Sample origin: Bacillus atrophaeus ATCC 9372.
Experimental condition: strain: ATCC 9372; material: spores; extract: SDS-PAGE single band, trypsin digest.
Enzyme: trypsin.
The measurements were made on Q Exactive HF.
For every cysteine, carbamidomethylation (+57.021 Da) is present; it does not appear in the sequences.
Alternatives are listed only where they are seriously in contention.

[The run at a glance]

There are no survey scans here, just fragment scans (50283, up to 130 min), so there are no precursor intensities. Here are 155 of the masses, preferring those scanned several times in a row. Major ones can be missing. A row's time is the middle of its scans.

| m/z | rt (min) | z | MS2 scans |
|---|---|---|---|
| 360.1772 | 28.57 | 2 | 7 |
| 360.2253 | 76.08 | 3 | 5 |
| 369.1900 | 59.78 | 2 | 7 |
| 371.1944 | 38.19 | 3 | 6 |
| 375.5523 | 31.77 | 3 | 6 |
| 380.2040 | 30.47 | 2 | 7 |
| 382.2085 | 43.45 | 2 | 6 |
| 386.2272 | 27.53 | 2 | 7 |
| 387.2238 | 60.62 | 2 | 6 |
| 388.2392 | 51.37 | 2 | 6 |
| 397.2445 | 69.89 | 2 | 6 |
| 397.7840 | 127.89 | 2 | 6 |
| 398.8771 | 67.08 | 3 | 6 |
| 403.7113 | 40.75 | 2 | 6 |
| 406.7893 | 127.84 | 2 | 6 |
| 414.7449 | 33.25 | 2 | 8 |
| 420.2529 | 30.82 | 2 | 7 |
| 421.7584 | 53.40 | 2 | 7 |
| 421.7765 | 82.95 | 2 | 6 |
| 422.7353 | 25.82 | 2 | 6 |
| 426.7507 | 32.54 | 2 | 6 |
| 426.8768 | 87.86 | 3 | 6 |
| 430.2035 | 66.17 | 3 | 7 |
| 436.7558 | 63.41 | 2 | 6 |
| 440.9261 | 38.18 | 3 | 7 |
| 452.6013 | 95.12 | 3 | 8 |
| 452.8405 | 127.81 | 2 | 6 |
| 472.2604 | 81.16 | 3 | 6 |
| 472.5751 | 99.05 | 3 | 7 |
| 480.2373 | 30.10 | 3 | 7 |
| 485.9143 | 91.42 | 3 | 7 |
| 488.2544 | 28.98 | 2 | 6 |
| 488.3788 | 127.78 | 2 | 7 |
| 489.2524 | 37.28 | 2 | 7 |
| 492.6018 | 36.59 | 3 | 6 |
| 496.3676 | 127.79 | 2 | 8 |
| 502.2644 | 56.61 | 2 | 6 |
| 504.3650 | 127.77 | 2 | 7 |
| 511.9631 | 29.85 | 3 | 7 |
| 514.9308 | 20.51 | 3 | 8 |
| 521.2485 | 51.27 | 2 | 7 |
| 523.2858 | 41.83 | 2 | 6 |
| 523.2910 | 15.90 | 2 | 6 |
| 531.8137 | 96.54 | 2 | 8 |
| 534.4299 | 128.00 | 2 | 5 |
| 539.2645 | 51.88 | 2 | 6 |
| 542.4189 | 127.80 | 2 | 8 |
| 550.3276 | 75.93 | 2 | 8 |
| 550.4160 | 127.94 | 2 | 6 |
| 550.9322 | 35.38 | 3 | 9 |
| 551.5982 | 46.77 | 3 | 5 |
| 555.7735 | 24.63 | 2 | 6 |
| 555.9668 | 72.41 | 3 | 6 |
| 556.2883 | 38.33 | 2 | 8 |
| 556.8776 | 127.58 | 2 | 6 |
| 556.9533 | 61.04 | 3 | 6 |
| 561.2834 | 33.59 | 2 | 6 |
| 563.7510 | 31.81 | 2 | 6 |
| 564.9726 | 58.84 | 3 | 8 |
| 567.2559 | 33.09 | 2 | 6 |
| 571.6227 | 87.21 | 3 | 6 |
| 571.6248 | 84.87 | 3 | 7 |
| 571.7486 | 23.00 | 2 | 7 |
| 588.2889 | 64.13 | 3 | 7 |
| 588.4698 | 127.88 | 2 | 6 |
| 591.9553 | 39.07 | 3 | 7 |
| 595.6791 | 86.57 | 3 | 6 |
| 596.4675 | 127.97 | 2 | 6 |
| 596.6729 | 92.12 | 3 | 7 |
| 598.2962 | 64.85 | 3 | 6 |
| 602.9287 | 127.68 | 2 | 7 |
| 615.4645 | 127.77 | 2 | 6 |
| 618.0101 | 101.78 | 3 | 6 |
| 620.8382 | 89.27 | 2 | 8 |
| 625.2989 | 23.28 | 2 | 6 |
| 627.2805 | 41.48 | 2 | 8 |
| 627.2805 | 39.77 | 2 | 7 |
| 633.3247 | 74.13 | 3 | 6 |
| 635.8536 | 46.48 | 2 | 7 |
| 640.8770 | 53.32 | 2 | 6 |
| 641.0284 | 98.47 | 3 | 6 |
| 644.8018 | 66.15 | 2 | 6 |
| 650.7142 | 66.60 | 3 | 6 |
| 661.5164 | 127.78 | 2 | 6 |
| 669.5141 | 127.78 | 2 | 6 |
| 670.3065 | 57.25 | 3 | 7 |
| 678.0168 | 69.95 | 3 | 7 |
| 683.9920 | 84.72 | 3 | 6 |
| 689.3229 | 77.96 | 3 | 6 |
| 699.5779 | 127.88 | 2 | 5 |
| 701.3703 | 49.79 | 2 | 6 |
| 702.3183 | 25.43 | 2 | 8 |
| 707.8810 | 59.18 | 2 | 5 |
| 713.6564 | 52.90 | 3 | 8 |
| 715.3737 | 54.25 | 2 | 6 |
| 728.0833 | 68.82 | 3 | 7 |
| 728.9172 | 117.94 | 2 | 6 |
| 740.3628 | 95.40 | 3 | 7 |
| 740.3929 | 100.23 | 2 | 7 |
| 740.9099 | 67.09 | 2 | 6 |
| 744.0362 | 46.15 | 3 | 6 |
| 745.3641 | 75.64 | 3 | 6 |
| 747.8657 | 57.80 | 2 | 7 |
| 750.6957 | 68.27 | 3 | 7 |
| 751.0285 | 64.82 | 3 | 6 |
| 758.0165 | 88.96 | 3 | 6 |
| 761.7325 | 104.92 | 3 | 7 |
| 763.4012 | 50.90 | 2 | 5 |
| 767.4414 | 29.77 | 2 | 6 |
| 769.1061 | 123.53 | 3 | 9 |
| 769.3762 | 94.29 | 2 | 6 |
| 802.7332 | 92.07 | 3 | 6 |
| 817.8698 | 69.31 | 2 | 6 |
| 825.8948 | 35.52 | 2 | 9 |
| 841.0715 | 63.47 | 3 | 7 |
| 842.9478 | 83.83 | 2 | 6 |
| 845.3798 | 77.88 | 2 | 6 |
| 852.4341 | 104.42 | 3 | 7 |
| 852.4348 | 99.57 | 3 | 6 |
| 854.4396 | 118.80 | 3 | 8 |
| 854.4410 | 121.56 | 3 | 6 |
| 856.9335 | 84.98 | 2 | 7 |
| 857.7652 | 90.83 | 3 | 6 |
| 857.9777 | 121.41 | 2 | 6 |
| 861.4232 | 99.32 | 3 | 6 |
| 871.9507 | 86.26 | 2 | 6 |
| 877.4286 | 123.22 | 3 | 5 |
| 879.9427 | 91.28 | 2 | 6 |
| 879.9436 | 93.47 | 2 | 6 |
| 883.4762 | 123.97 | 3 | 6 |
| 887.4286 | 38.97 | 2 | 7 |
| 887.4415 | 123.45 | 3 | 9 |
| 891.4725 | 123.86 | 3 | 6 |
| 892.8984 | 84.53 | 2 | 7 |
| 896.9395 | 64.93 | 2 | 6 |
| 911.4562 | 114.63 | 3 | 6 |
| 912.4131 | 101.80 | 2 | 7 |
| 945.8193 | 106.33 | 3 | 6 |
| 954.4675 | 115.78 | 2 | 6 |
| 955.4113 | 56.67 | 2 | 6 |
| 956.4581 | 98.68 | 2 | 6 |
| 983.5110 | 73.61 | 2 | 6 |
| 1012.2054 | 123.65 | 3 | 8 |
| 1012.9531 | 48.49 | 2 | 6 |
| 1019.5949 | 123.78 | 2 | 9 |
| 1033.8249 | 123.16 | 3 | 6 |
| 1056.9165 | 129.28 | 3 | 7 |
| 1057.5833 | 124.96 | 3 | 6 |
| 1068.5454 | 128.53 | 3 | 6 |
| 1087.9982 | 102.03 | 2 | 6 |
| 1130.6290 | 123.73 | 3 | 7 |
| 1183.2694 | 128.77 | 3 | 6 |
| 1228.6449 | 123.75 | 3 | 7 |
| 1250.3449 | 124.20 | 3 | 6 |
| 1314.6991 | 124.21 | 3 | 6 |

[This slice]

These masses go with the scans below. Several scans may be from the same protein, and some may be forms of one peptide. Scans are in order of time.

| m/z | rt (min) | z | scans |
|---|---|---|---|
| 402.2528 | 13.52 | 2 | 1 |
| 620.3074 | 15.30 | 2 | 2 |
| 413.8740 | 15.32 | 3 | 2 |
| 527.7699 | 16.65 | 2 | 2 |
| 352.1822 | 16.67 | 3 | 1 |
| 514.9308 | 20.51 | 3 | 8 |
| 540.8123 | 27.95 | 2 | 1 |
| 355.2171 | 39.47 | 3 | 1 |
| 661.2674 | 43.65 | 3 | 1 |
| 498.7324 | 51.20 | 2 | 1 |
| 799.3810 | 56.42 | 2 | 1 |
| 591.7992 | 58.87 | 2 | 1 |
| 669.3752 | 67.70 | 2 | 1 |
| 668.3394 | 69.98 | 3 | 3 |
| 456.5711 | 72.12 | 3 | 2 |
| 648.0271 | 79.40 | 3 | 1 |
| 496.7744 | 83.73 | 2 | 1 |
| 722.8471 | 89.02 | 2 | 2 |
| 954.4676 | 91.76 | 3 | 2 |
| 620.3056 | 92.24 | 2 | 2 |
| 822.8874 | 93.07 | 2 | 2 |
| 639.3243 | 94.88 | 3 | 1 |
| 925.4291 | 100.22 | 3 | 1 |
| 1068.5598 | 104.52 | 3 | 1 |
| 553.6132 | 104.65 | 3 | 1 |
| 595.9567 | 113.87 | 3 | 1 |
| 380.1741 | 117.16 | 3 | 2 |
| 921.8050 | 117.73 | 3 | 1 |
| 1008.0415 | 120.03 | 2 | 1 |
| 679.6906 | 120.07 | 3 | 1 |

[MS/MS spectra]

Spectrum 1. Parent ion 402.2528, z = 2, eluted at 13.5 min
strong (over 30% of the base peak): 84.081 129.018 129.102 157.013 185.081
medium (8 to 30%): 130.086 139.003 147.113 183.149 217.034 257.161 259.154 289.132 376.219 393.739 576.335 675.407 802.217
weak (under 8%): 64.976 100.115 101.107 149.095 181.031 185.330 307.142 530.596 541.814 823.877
Peptide: KVSLTQK
Estimated confidence: very strong
From: ABC transporter domain-containing protein (BATR1942_20275, A0ABM5M4A2)
Interpreted peaks: K-NH3 immonium 84.081, a1 101.107, y1-H2O 129.102, y1-NH3 130.086, y1 147.113, y2-H2O 257.161, y3 376.219, precursor-NH3++ 393.739, y5 576.335, y6 675.407

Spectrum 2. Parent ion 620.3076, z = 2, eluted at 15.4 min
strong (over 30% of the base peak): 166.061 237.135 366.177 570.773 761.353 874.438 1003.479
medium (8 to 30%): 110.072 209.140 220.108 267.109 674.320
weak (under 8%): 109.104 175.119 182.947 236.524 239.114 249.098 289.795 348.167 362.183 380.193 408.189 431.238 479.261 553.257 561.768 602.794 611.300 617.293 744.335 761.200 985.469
Peptide: VHELSGGEQQR
Estimated confidence: very strong
From: ABC transporter domain-containing protein (BATR1942_20275, A0ABM5M4A2)
Interpreted peaks: H immonium 110.072, y1 175.119, a2 209.140, b2 237.135, internal HE-CO 239.114, internal HE-H2O 249.098, internal HE 267.109, b3-H2O 348.167, internal HEL-H2O 362.183, b3 366.177, internal HEL 380.193, y3 431.238, b4 479.261, y10-H2O++ 561.768, y10++ 570.773, precursor-H2O++ 611.300, y6 674.320, y7 761.353, y8 874.438, y9-H2O 985.469, y9 1003.479

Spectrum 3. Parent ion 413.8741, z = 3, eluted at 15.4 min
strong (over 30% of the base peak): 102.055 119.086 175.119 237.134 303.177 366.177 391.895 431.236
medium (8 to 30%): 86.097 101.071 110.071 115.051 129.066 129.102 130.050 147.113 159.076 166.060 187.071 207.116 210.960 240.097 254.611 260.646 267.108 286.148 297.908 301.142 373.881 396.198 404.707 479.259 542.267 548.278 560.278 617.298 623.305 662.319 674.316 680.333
The same neutral mass as scan 2, in a different charge state and at about the same time. Recurring here: scan 2's b2, b3, b4, y1, y3 and y6.
Peptide: VHELSGGEQQR
Estimated confidence: very strong
From: ABC transporter domain-containing protein (BATR1942_20275, A0ABM5M4A2)
Interpreted peaks: L/I immonium 86.097, Q immonium 101.071, E immonium 102.055, H immonium 110.071, internal GG 115.051, internal GE-CO 159.076, y1 175.119, internal GE 187.071, b2 237.134, internal HE 267.108, y2-NH3 286.148, y2 303.177, b3 366.177, y3 431.236, b4 479.259, y4-H2O 542.267, b5-H2O 548.278, y4 560.278, y5 617.298, b6 623.305, b7-H2O 662.319, y6 674.316, b7 680.333

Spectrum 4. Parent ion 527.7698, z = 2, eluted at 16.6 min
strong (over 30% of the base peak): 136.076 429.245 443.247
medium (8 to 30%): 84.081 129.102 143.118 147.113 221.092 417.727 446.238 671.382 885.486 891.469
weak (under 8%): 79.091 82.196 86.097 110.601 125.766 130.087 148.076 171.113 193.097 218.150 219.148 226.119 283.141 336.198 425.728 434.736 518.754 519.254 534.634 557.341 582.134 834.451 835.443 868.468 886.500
Peptide: YGYNKPNAK
Estimated confidence: very strong
From: Queuine tRNA-ribosyltransferase (tgt, A0ABM5LZK4)
Interpreted peaks: K-NH3 immonium 84.081, y1-H2O 129.102, y1-NH3 130.087, Y immonium 136.076, y1 147.113, a2 193.097, y2 218.150, b2 221.092, internal PNA 283.141, y6++ 336.198, y7++ 417.727, y4 429.245, y8++ 446.238, precursor-NH3++ 519.254, y5 557.341, y6 671.382, y7 834.451, y8 891.469

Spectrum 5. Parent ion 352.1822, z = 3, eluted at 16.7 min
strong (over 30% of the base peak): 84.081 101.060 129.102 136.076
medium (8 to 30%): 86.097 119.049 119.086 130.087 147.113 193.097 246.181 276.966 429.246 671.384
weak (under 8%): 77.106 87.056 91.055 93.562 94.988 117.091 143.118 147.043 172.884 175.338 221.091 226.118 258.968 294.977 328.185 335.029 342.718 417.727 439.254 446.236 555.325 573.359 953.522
The same neutral mass as scan 4, in a different charge state and at about the same time. Recurring here: scan 4's b2, y1, y4, y6, y7++ and y8++.
Peptide: YGYNKPNAK
Estimated confidence: very strong
From: Queuine tRNA-ribosyltransferase (tgt, A0ABM5LZK4)
Interpreted peaks: K-NH3 immonium 84.081, N immonium 87.056, y1-H2O 129.102, y1-NH3 130.087, Y immonium 136.076, y1 147.113, a2 193.097, b2 221.091, y7++ 417.727, y4 429.246, y8++ 446.236, y6 671.384

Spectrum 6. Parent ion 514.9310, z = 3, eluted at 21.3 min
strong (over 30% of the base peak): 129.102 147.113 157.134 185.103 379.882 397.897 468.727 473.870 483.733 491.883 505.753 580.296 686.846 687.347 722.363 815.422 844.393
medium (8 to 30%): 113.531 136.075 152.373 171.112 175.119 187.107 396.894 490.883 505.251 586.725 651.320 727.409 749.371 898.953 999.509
Peptide: unassigned

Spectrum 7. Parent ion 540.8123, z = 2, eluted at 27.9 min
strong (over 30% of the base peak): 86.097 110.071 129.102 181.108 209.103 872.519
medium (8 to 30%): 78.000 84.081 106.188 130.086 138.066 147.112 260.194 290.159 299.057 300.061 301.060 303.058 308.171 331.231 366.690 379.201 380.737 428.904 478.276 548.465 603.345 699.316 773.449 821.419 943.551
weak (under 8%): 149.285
Peptide: HAVAVNSAALK
Estimated confidence: very strong
From: Metal-dependent hydrolase (BATR1942_12510, A0ABN3ZBS9)
Interpreted peaks: K-NH3 immonium 84.081, L/I immonium 86.097, H immonium 110.071, y1-H2O 129.102, y1-NH3 130.086, y1 147.112, a2 181.108, b2 209.103, y2 260.194, b3-H2O 290.159, b3 308.171, y3 331.231, b8-H2O++ 366.690, b5 478.276, y6 603.345, y8 773.449, b9 821.419, y9 872.519, y10 943.551

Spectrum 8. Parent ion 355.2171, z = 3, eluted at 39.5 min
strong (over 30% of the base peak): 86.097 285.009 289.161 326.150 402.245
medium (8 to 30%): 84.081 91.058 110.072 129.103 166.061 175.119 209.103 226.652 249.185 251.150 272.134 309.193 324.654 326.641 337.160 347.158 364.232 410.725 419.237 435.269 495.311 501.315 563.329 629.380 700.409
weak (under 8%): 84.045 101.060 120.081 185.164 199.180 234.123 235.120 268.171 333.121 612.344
Peptide: LIHAQVLNR
Estimated confidence: very strong
From: Metal-dependent hydrolase (BATR1942_12510, A0ABN3ZBS9)
Interpreted peaks: Q-NH3 immonium 84.045, L/I immonium 86.097, H immonium 110.072, y1 175.119, a2 199.180, internal HA 209.103, internal IH 251.150, y2-NH3 272.134, y2 289.161, internal HAQ 337.160, b3 364.232, y3 402.245, y7-NH3++ 410.725, y7++ 419.237, b4 435.269, y4 501.315, b5 563.329, y5-NH3 612.344, y6 700.409

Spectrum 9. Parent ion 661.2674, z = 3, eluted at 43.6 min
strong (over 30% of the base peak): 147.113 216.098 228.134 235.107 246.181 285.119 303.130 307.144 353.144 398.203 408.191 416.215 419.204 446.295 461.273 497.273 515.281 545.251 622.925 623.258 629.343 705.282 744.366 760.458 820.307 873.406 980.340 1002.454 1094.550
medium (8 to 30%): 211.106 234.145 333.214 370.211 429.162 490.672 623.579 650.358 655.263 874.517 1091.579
Peptide: DFRPIDEECDCHTCK
Estimated confidence: very strong
From: Queuine tRNA-ribosyltransferase (tgt, A0ABM5LZK4)
Interpreted peaks: y1 147.113, a2 235.107, y2 307.144, y5++ 353.144, y3 408.191, b3 419.204, y7++ 490.672, y4 545.251, y14+++ 622.925, y14+++ isotope 623.258, b5 629.343, precursor-H2O+++ 655.263, y5 705.282, b6 744.366, y6 820.307, b7 873.406, y7 980.340, b8 1002.454

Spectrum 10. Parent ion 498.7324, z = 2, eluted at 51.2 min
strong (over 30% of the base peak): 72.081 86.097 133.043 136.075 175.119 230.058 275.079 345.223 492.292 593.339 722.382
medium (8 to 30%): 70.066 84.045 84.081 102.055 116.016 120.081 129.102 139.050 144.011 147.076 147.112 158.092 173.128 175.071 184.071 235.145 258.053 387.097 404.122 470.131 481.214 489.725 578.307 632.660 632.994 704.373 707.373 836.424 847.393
Peptide: CNETFGIR
Estimated confidence: very strong
From: Queuine tRNA-ribosyltransferase (tgt, A0ABM5LZK4)
Interpreted peaks: E-H2O immonium 84.045, L/I immonium 86.097, E immonium 102.055, F immonium 120.081, a1 133.043, y1-NH3 158.092, y1 175.119, b2-NH3 258.053, b2 275.079, y3 345.223, b3-NH3 387.097, b3 404.122, precursor-H2O++ 489.725, y4 492.292, y5 593.339, y6-H2O 704.373, y6 722.382, y7 836.424

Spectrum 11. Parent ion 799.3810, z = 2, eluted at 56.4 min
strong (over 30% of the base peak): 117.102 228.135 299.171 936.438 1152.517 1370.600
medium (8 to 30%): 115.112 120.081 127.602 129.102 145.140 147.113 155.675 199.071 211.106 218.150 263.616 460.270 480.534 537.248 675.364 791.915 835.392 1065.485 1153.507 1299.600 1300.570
Peptide: VQAFSETCSQEIAK
Estimated confidence: very strong
From: Piezosome subunit (BATR1942_10695, A0ABN3ZBA1)
Interpreted peaks: F immonium 120.081, y1-H2O 129.102, y1 147.113, b2-NH3 211.106, y2 218.150, b2 228.135, b3 299.171, y4 460.270, y6 675.364, y7 835.392, y8 936.438, y9 1065.485, y10 1152.517, y11 1299.600, y12 1370.600

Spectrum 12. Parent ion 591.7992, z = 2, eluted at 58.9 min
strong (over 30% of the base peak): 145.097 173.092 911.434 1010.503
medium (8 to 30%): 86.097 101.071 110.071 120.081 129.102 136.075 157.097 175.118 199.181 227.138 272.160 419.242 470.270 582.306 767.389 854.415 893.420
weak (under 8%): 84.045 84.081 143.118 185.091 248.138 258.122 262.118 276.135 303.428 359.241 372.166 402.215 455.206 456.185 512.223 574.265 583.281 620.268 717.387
Peptide: TAVGSGQYPFR
Estimated confidence: very strong
From: Metal-dependent hydrolase (BATR1942_12510, A0ABN3ZBS9)
Interpreted peaks: Q-NH3 immonium 84.045, Q immonium 101.071, F immonium 120.081, internal VG-CO 129.102, Y immonium 136.075, a2 145.097, internal VG 157.097, b2 173.092, y1 175.118, b3 272.160, y3-NH3 402.215, y3 419.242, y4 582.306, precursor-NH3++ 583.281, y6 767.389, y7 854.415, y8-H2O 893.420, y8 911.434, y9 1010.503

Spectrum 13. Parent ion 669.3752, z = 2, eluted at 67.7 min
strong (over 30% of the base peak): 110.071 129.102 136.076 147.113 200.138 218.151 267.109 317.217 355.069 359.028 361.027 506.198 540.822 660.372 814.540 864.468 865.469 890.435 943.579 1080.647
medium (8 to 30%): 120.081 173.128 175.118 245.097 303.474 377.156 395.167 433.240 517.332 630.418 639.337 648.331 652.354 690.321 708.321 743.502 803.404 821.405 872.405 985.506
Peptide: EQHEALISIVAK
Estimated confidence: very strong
From: Piezosome subunit (BATR1942_10695, A0ABN3ZBA1)
Interpreted peaks: H immonium 110.071, y1-H2O 129.102, y1 147.113, y2-H2O 200.138, y2 218.151, internal HE 267.109, y3 317.217, b3-H2O 377.156, b3 395.167, b4-H2O 506.198, y5 517.332, y10++ 540.822, y6 630.418, precursor-H2O++ 660.372, b6-H2O 690.321, b6 708.321, y7 743.502, b7-H2O 803.404, y8 814.540, b7 821.405, b8-H2O 890.435, y9 943.579, y10 1080.647

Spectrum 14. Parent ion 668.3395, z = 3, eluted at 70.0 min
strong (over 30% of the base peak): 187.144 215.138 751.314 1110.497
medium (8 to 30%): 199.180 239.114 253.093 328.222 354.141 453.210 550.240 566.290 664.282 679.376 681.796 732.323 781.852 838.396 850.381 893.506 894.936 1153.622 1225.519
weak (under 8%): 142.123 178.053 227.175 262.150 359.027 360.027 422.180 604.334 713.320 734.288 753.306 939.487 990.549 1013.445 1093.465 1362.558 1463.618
Peptide: TIIIVTHDPYVSNQCSR
Estimated confidence: very strong
From: ABC transporter domain-containing protein (BATR1942_20275, A0ABM5M4A2)
Interpreted peaks: a2 187.144, internal II-CO 199.180, b2 215.138, internal II 227.175, internal TH 239.114, internal HD 253.093, y2 262.150, b3 328.222, internal THD 354.141, y3 422.180, internal VTHD 453.210, y4 550.240, y5 664.282, y11++ 681.796, y12++ 732.323, y6-NH3 734.288, y6 751.314, y13++ 781.852, y14++ 838.396, y7 850.381, b8 893.506, y15++ 894.936, y8 1013.445, y9-NH3 1093.465, y9 1110.497, b10 1153.622, y10 1225.519, y12 1463.618

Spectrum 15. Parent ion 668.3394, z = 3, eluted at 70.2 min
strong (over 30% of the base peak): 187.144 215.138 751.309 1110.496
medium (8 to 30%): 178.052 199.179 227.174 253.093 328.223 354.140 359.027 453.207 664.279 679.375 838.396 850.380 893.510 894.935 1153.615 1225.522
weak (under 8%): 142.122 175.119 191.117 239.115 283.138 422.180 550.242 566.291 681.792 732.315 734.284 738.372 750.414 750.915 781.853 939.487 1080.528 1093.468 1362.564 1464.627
Same precursor as scan 14 and at about the same time. The peaks in common include that scan's y7, y9, y10, y11++, y12++, y13++, y14++ and y15++.
Peptide: TIIIVTHDPYVSNQCSR
Estimated confidence: very strong
From: ABC transporter domain-containing protein (BATR1942_20275, A0ABM5M4A2)
Interpreted peaks: y1 175.119, a2 187.144, internal II-CO 199.179, b2 215.138, internal II 227.174, internal TH 239.115, internal HD 253.093, b3 328.223, internal THD 354.140, y3 422.180, internal VTHD 453.207, y4 550.242, y5 664.279, y11++ 681.792, y12++ 732.315, y6-NH3 734.284, y6 751.309, y13++ 781.853, y14++ 838.396, y7 850.380, b8 893.510, y15++ 894.935, y9-NH3 1093.468, y9 1110.496, b10 1153.615, y10 1225.522, y11 1362.564

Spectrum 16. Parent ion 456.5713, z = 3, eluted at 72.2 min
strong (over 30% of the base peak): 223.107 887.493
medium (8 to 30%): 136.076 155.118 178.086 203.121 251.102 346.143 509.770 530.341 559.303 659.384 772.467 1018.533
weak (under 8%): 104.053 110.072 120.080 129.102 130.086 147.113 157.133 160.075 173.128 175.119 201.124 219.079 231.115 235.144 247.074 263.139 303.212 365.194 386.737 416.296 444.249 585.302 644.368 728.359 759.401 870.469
Peptide: SYVMDLENIRK
Estimated confidence: very strong
From: ABC transporter domain-containing protein (BATR1942_20275, A0ABM5M4A2)
Interpreted peaks: M immonium 104.053, y1-H2O 129.102, y1-NH3 130.086, Y immonium 136.076, y1 147.113, internal VM-CO 203.121, internal MD-CO 219.079, a2 223.107, internal VM 231.115, internal YV-CO 235.144, internal MD 247.074, b2 251.102, internal YV 263.139, y2 303.212, internal VMD 346.143, y6++ 386.737, y3 416.296, y7++ 444.249, y8++ 509.770, y4 530.341, y9++ 559.303, y5 659.384, y6 772.467, y7-NH3 870.469, y7 887.493, y8 1018.533

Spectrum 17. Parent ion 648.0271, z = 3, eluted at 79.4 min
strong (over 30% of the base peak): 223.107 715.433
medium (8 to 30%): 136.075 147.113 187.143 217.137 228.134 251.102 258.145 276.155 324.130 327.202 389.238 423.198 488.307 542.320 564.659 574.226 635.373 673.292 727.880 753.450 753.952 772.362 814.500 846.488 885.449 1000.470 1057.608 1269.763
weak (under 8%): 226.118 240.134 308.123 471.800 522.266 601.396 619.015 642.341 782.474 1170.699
Peptide: SYGEHVVLDKVNIVIEK
Estimated confidence: very strong
From: ABC transporter domain-containing protein (BATR1942_20275, A0ABM5M4A2)
Interpreted peaks: Y immonium 136.075, y1 147.113, a2 223.107, internal NI 228.134, b2 251.102, y2-H2O 258.145, y2 276.155, b3 308.123, internal GEH 324.130, internal VNI 327.202, y3 389.238, internal GEHV 423.198, y8++ 471.800, y4 488.307, y15+++ 564.659, b5 574.226, y5 601.396, y16+++ 619.015, precursor-NH3+++ 642.341, b6 673.292, y6 715.433, b13++ 727.880, y13++ 753.450, y13++ isotope 753.952, b7 772.362, y7 814.500, y15++ 846.488, b8 885.449, b9 1000.470, y9 1057.608, y10 1170.699, y11 1269.763

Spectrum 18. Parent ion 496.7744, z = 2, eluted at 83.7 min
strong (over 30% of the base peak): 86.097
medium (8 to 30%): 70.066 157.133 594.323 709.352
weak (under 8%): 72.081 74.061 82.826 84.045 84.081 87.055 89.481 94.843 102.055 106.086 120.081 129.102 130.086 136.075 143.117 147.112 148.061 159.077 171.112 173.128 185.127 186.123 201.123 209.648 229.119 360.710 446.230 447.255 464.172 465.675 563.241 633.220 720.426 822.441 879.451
Peptide: LGIDFSNVK
Estimated confidence: very strong
From: Piezosome subunit (BATR1942_10695, A0ABN3ZBA1)
Interpreted peaks: V immonium 72.081, K-NH3 immonium 84.081, L/I immonium 86.097, N immonium 87.055, F immonium 120.081, y1-H2O 129.102, y1-NH3 130.086, a2 143.117, y1 147.112, b2 171.112, internal ID-CO 201.123, internal ID 229.119, y4 447.255, y5 594.323, y6 709.352, y7 822.441, y8 879.451

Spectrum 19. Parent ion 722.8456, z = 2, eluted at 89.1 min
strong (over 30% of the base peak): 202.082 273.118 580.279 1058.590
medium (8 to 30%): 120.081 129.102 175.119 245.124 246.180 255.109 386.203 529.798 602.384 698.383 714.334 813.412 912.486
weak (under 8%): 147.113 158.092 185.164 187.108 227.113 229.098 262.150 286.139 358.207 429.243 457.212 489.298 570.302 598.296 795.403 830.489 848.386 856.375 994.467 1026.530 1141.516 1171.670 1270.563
Peptide: LGDFREEFFER
Estimated confidence: very strong
From: Queuine tRNA-ribosyltransferase (tgt, A0ABM5LZK4)
Interpreted peaks: F immonium 120.081, y1-NH3 158.092, y1 175.119, b3 286.139, y8++ 580.279, y4 598.296, precursor-NH3++ 714.334, y6 856.375, b8 994.467, b9 1141.516, b10 1270.563
Probably mixed in: NSAIPMLDLKDVK [z=2] - y1 147.113, b2 202.082, y2 246.180, b3 273.118, b4 386.203, y4 489.298, y5 602.384, y9 1058.590, y10 1171.670

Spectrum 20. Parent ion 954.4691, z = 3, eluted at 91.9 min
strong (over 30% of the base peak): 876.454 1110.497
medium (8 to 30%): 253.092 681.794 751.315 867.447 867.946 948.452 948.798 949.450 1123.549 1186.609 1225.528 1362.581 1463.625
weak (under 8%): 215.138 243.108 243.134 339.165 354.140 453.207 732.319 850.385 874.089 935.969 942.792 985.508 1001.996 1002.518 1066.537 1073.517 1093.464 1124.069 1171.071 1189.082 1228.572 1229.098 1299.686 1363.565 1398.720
Relative to scan 14, the neutral mass is about 858.39 Da heavier. Recurring here: that scan's y6, y7, y9, y10, y11++, y12 and y12++. Shifted by that mass: that scan's b2 to 1073.517 (b9 here), b3 to 1186.609 (b10 here).
Peptide: ELNQMDKTIIIVTHDPYVSNQCSR
Estimated confidence: very strong
From: ABC transporter domain-containing protein (BATR1942_20275, A0ABM5M4A2)
Interpreted peaks: a2 215.138, internal NQ 243.108, b2 243.134, internal HD 253.092, b3-H2O 339.165, internal THD 354.140, internal VTHD 453.207, y11++ 681.794, y12++ 732.319, y6 751.315, y7 850.385, b15-H2O++ 867.447, b15-NH3++ 867.946, b15++ 876.454, precursor-H2O+++ 948.452, precursor-NH3+++ 948.798, y17++ 1001.996, b9 1073.517, y9-NH3 1093.464, y9 1110.497, y19++ 1123.549, b10 1186.609, y20++ 1189.082, y10 1225.528, b11 1299.686, y11 1362.581, y12 1463.625

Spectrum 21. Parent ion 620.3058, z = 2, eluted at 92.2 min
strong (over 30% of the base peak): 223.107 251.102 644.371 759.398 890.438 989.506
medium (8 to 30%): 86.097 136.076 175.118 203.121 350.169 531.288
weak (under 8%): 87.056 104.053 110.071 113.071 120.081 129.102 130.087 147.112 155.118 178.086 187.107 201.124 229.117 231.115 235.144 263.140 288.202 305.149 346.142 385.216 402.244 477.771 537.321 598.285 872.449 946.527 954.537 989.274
Compared with scan 16, the neutral mass is about 128.10 Da lighter. The peaks in common include that scan's b2. Shifted by that mass: scan 16's y2 to 175.118 (y1 here), y3 to 288.202 (y2 here), y4 to 402.244 (y3 here), y5 to 531.288 (y4 here), y6 to 644.371 (y5 here).
Peptide: SYVMDLENIR
Estimated confidence: very strong
From: ABC transporter domain-containing protein (BATR1942_20275, A0ABM5M4A2)
Interpreted peaks: L/I immonium 86.097, N immonium 87.056, M immonium 104.053, Y immonium 136.076, y1 175.118, internal DL-CO 201.124, internal VM-CO 203.121, a2 223.107, internal DL 229.117, internal VM 231.115, internal YV-CO 235.144, b2 251.102, internal YV 263.140, y2 288.202, internal VMD 346.142, b3 350.169, y3-NH3 385.216, y3 402.244, y4 531.288, y5 644.371, y6 759.398, y7 890.438, y8 989.506

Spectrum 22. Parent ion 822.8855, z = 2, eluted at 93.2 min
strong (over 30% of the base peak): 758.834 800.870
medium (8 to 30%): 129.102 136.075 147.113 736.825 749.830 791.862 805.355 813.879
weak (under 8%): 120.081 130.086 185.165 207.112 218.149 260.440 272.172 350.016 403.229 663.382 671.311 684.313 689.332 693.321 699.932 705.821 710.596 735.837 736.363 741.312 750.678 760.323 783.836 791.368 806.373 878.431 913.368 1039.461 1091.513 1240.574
Peptide: unassigned

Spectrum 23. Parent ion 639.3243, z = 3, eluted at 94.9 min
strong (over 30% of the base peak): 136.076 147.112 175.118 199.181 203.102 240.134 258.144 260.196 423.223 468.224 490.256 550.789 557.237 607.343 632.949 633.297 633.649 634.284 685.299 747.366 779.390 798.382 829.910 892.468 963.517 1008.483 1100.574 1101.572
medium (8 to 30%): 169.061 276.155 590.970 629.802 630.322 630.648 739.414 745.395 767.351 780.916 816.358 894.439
Peptide: EKGMEAAVHAIGDLAFEK
Estimated confidence: very strong
From: Metal-dependent hydrolase (BATR1942_12510, A0ABN3ZBS9)
Interpreted peaks: y1 147.112, b2-H2O 240.134, b2 258.144, y2 276.155, y3 423.223, b9-H2O++ 468.224, y10++ 550.789, b5-H2O 557.237, y5 607.343, precursor-NH3+++ 633.649, b15++ 747.366, y7 779.390, b8-H2O 798.382, y16++ 829.910, y8 892.468, y9 963.517, y10 1100.574, y10 isotope 1101.572

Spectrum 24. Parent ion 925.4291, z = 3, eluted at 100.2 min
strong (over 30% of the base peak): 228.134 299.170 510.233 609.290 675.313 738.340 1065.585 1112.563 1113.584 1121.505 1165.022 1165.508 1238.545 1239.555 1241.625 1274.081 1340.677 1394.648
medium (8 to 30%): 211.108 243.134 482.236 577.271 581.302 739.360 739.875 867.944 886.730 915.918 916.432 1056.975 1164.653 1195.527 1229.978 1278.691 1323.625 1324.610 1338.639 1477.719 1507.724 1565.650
Compared with scan 11, this peptide measures about 1176.52 Da heavier. The peaks in common include that scan's b2 and b3. Shifted by that mass: that scan's y1 to 1323.625 (y10 here), y2 to 1394.648 (y11 here).
Peptide: VQAFSETCSQEIAKQDVFEWSER
Estimated confidence: strong
From: Piezosome subunit (BATR1942_10695, A0ABN3ZBA1)
Interpreted peaks: b2-NH3 211.108, b2 228.134, b3 299.170, y4 577.271, y17++ 1056.975, y18++ 1121.505, y19++ 1165.022, y9 1195.527, y20++ 1238.545, y21++ 1274.081, y10 1323.625, y11 1394.648

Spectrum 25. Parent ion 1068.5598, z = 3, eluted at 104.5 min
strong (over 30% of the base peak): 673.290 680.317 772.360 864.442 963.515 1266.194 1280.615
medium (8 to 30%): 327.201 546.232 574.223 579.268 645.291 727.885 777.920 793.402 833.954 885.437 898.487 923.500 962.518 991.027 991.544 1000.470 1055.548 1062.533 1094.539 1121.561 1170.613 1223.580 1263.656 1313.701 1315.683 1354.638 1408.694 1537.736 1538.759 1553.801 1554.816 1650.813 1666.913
Relative to scan 17, the neutral mass is about 1261.60 Da heavier. The peaks in common include scan 17's b5, b6, b7, b8, b9 and b13++. Shifted by that mass: that scan's y1 to 1408.694 (y15 here), y2 to 1537.736 (y16 here), y3 to 1650.813 (y17 here).
Peptide: SYGEHVVLDKVNIVIEKGEMVAITGSSGSGK
Estimated confidence: very strong
From: ABC transporter domain-containing protein (BATR1942_20275, A0ABM5M4A2)
Interpreted peaks: internal VNI 327.201, a5 546.232, b5 574.223, y7 579.268, a6 645.291, b6 673.290, y8 680.317, b13++ 727.885, b7 772.360, y9 793.402, b15++ 833.954, y10 864.442, b8 885.437, b16++ 898.487, y19-NH3++ 923.500, b17++ 962.518, y11 963.515, b18++ 991.027, b9 1000.470, b19++ 1055.548, precursor-H2O+++ 1062.533, y12 1094.539, b21++ 1170.613, y13 1223.580, y25++ 1266.194, y14 1280.615, y15 1408.694, y16 1537.736, b14 1553.801, b14 isotope 1554.816, y17 1650.813, b15 1666.913

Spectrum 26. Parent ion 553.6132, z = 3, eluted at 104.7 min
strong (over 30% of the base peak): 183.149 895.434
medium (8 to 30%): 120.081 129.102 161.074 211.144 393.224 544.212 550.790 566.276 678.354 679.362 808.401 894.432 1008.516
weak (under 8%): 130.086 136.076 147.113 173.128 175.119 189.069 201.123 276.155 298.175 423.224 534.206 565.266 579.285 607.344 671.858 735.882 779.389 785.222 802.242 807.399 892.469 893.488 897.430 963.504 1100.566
Against scan 23, the neutral mass is about 257.13 Da lighter. The peaks in common include that scan's y2, y3, y5, y7, y8, y9, y10 and y10++.
Peptide: GMEAAVHAIGDLAFEK
Estimated confidence: very strong
From: Metal-dependent hydrolase (BATR1942_12510, A0ABN3ZBS9)
Interpreted peaks: F immonium 120.081, y1-H2O 129.102, y1-NH3 130.086, y1 147.113, a2 161.074, b2 189.069, y2 276.155, y3 423.224, y10++ 550.790, y5 607.344, y14++ 735.882, y7 779.389, y8 892.469, y9 963.504, y10 1100.566

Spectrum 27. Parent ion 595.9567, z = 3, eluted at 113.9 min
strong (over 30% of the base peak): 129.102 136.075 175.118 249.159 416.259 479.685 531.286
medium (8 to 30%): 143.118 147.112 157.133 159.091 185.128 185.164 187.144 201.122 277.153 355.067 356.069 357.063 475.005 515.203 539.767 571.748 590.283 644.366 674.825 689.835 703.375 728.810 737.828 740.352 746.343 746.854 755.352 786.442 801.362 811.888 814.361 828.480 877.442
Peptide: YLMGVGSPDALIDGALR and a calcium ion in place of two protons (+37.947 Da), position not fixed by the fragments
Estimated confidence: strong
From: Queuine tRNA-ribosyltransferase (tgt, A0ABM5LZK4)
Interpreted peaks: Y immonium 136.075, internal AL-CO 157.133, y1 175.118, internal AL 185.128, a2 249.159, b2 277.153, y4 416.259, y5 531.286, y10++ 539.767, precursor-NH3+++ 590.283, y6 644.366, y14++ 689.835, y15-H2O++ 746.343, y15-NH3++ 746.854, y15++ 755.352, y16++ 811.888, y8 828.480

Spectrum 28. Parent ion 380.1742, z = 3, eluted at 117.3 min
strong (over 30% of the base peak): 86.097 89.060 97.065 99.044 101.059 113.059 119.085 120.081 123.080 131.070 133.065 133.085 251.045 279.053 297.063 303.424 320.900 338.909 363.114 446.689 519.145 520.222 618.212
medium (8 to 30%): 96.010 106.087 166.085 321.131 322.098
Peptide: none found

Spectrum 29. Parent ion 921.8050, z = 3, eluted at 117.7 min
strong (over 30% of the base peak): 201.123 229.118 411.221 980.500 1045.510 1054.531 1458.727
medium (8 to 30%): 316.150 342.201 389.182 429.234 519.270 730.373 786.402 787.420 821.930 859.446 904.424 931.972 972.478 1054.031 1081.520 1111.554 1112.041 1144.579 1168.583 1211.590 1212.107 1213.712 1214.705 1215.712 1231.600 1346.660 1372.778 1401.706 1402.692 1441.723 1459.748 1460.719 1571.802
Peptide: DLISLDFPGYAIGGLSVGEPKDVMNR
Estimated confidence: very strong
From: Queuine tRNA-ribosyltransferase (tgt, A0ABM5LZK4)
Interpreted peaks: a2 201.123, b2 229.118, internal SLD 316.150, b3 342.201, internal PGYA 389.182, b4-H2O 411.221, b4 429.234, y4 519.270, y15++ 786.402, y16++ 821.930, y7 859.446, y18++ 931.972, y19++ 980.500, y9 1045.510, y20++ 1054.031, y20++ isotope 1054.531, y21++ 1111.554, y10 1144.579, y23++ 1211.590, y11 1231.600, y13 1401.706, y14-NH3 1441.723, y14 1458.727, y15 1571.802

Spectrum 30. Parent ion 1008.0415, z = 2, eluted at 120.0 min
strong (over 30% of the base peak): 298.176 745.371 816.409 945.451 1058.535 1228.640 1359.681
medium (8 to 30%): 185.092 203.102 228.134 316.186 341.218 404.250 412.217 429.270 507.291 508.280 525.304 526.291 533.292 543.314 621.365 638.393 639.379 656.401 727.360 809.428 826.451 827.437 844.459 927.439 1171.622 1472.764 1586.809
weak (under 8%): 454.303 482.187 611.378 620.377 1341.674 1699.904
Peptide: TTILNIMGILEAPDEGTVK
Estimated confidence: very strong
From: ABC transporter domain-containing protein (BATR1942_20275, A0ABM5M4A2)
Interpreted peaks: b2-H2O 185.092, b2 203.102, internal LN 228.134, b3-H2O 298.176, b3 316.186, internal ILN 341.218, y4 404.250, b4 429.270, internal ILNI 454.303, b5-H2O 525.304, b5-NH3 526.291, y5 533.292, b5 543.314, b6-H2O 638.393, b6 656.401, y7-H2O 727.360, y7 745.371, y8 816.409, b8-H2O 826.451, b8-NH3 827.437, b8 844.459, y9-H2O 927.439, y9 945.451, y10 1058.535, y11 1171.622, y12 1228.640, y13-H2O 1341.674, y13 1359.681, y14 1472.764, y15 1586.809, y16 1699.904

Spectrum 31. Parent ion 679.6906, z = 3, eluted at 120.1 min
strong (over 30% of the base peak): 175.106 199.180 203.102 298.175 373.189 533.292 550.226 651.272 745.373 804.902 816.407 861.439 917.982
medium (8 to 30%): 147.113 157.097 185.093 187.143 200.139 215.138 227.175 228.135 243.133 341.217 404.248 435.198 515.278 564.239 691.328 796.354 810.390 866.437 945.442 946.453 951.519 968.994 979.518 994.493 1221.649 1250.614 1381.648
Peptide: no reliable match

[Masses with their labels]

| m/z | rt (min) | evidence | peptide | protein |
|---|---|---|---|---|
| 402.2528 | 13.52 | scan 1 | KVSLTQK | ABC transporter domain-containing protein (A0ABM5M4A2) |
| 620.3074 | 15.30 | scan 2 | VHELSGGEQQR | ABC transporter domain-containing protein (A0ABM5M4A2) |
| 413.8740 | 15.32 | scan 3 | VHELSGGEQQR | ABC transporter domain-containing protein (A0ABM5M4A2) |
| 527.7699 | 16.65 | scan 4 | YGYNKPNAK | tgt |
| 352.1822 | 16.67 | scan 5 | YGYNKPNAK | tgt |
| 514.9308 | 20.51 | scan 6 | unknown | - |
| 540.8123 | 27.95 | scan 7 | HAVAVNSAALK | Metal-dependent hydrolase (A0ABN3ZBS9) |
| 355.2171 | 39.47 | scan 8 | LIHAQVLNR | Metal-dependent hydrolase (A0ABN3ZBS9) |
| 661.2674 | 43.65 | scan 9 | DFRPIDEECDCHTCK | tgt |
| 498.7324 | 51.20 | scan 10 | CNETFGIR | tgt |
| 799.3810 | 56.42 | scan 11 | VQAFSETCSQEIAK | Piezosome subunit (A0ABN3ZBA1) |
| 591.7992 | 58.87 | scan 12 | TAVGSGQYPFR | Metal-dependent hydrolase (A0ABN3ZBS9) |
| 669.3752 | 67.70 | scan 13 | EQHEALISIVAK | Piezosome subunit (A0ABN3ZBA1) |
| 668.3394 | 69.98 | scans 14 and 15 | TIIIVTHDPYVSNQCSR | ABC transporter domain-containing protein (A0ABM5M4A2) |
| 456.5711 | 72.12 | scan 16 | SYVMDLENIRK | ABC transporter domain-containing protein (A0ABM5M4A2) |
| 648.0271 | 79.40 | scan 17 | SYGEHVVLDKVNIVIEK | ABC transporter domain-containing protein (A0ABM5M4A2) |
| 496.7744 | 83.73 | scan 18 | LGIDFSNVK | Piezosome subunit (A0ABN3ZBA1) |
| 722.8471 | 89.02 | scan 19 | LGDFREEFFER | tgt |
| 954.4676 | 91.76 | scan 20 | ELNQMDKTIIIVTHDPYVSNQCSR | ABC transporter domain-containing protein (A0ABM5M4A2) |
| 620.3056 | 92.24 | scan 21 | SYVMDLENIR | ABC transporter domain-containing protein (A0ABM5M4A2) |
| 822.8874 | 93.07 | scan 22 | unknown | - |
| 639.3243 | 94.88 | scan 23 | EKGMEAAVHAIGDLAFEK | Metal-dependent hydrolase (A0ABN3ZBS9) |
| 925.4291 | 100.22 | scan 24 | VQAFSETCSQEIAKQDVFEWSER | Piezosome subunit (A0ABN3ZBA1) |
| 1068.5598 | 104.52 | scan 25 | SYGEHVVLDKVNIVIEKGEMVAITGSSGSGK | ABC transporter domain-containing protein (A0ABM5M4A2) |
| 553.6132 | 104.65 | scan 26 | GMEAAVHAIGDLAFEK | Metal-dependent hydrolase (A0ABN3ZBS9) |
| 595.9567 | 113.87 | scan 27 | YLMGVGSPDALIDGALR, carrying a calcium ion in place of two protons (+37.947 Da) at an undetermined site | tgt |
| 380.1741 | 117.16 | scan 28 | unknown | - |
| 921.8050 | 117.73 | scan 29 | DLISLDFPGYAIGGLSVGEPKDVMNR | tgt |
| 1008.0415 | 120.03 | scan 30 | TTILNIMGILEAPDEGTVK | ABC transporter domain-containing protein (A0ABM5M4A2) |
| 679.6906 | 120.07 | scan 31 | unknown | - |

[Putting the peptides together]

- Scans 1, 2, 3, 14, 15, 16, 17, 20, 21, 25 and 30: 9 peptides of ABC transporter domain-containing protein (BATR1942_20275, A0ABM5M4A2). These scans cover residues 2-62, 132-149 and 186-209 of its 214 residues.
- Scans 4, 5, 9, 10, 19, 27 and 29: 6 peptides of Queuine tRNA-ribosyltransferase (tgt, A0ABM5LZK4). These scans cover residues 207-232, 248-264, 300-314, 327-334 and 360-379 of its 381 residues.
- Scans 7, 8, 12, 23 and 26: 5 peptides of Metal-dependent hydrolase (BATR1942_12510, A0ABN3ZBS9). These scans cover residues 145-155, 241-251, 325-342 and 360-368 of its 531 residues.
- Scans 11, 13, 18 and 24: 4 peptides of Piezosome subunit (BATR1942_10695, A0ABN3ZBA1). These scans cover residues 49-60, 108-130 and 256-264 of its 283 residues.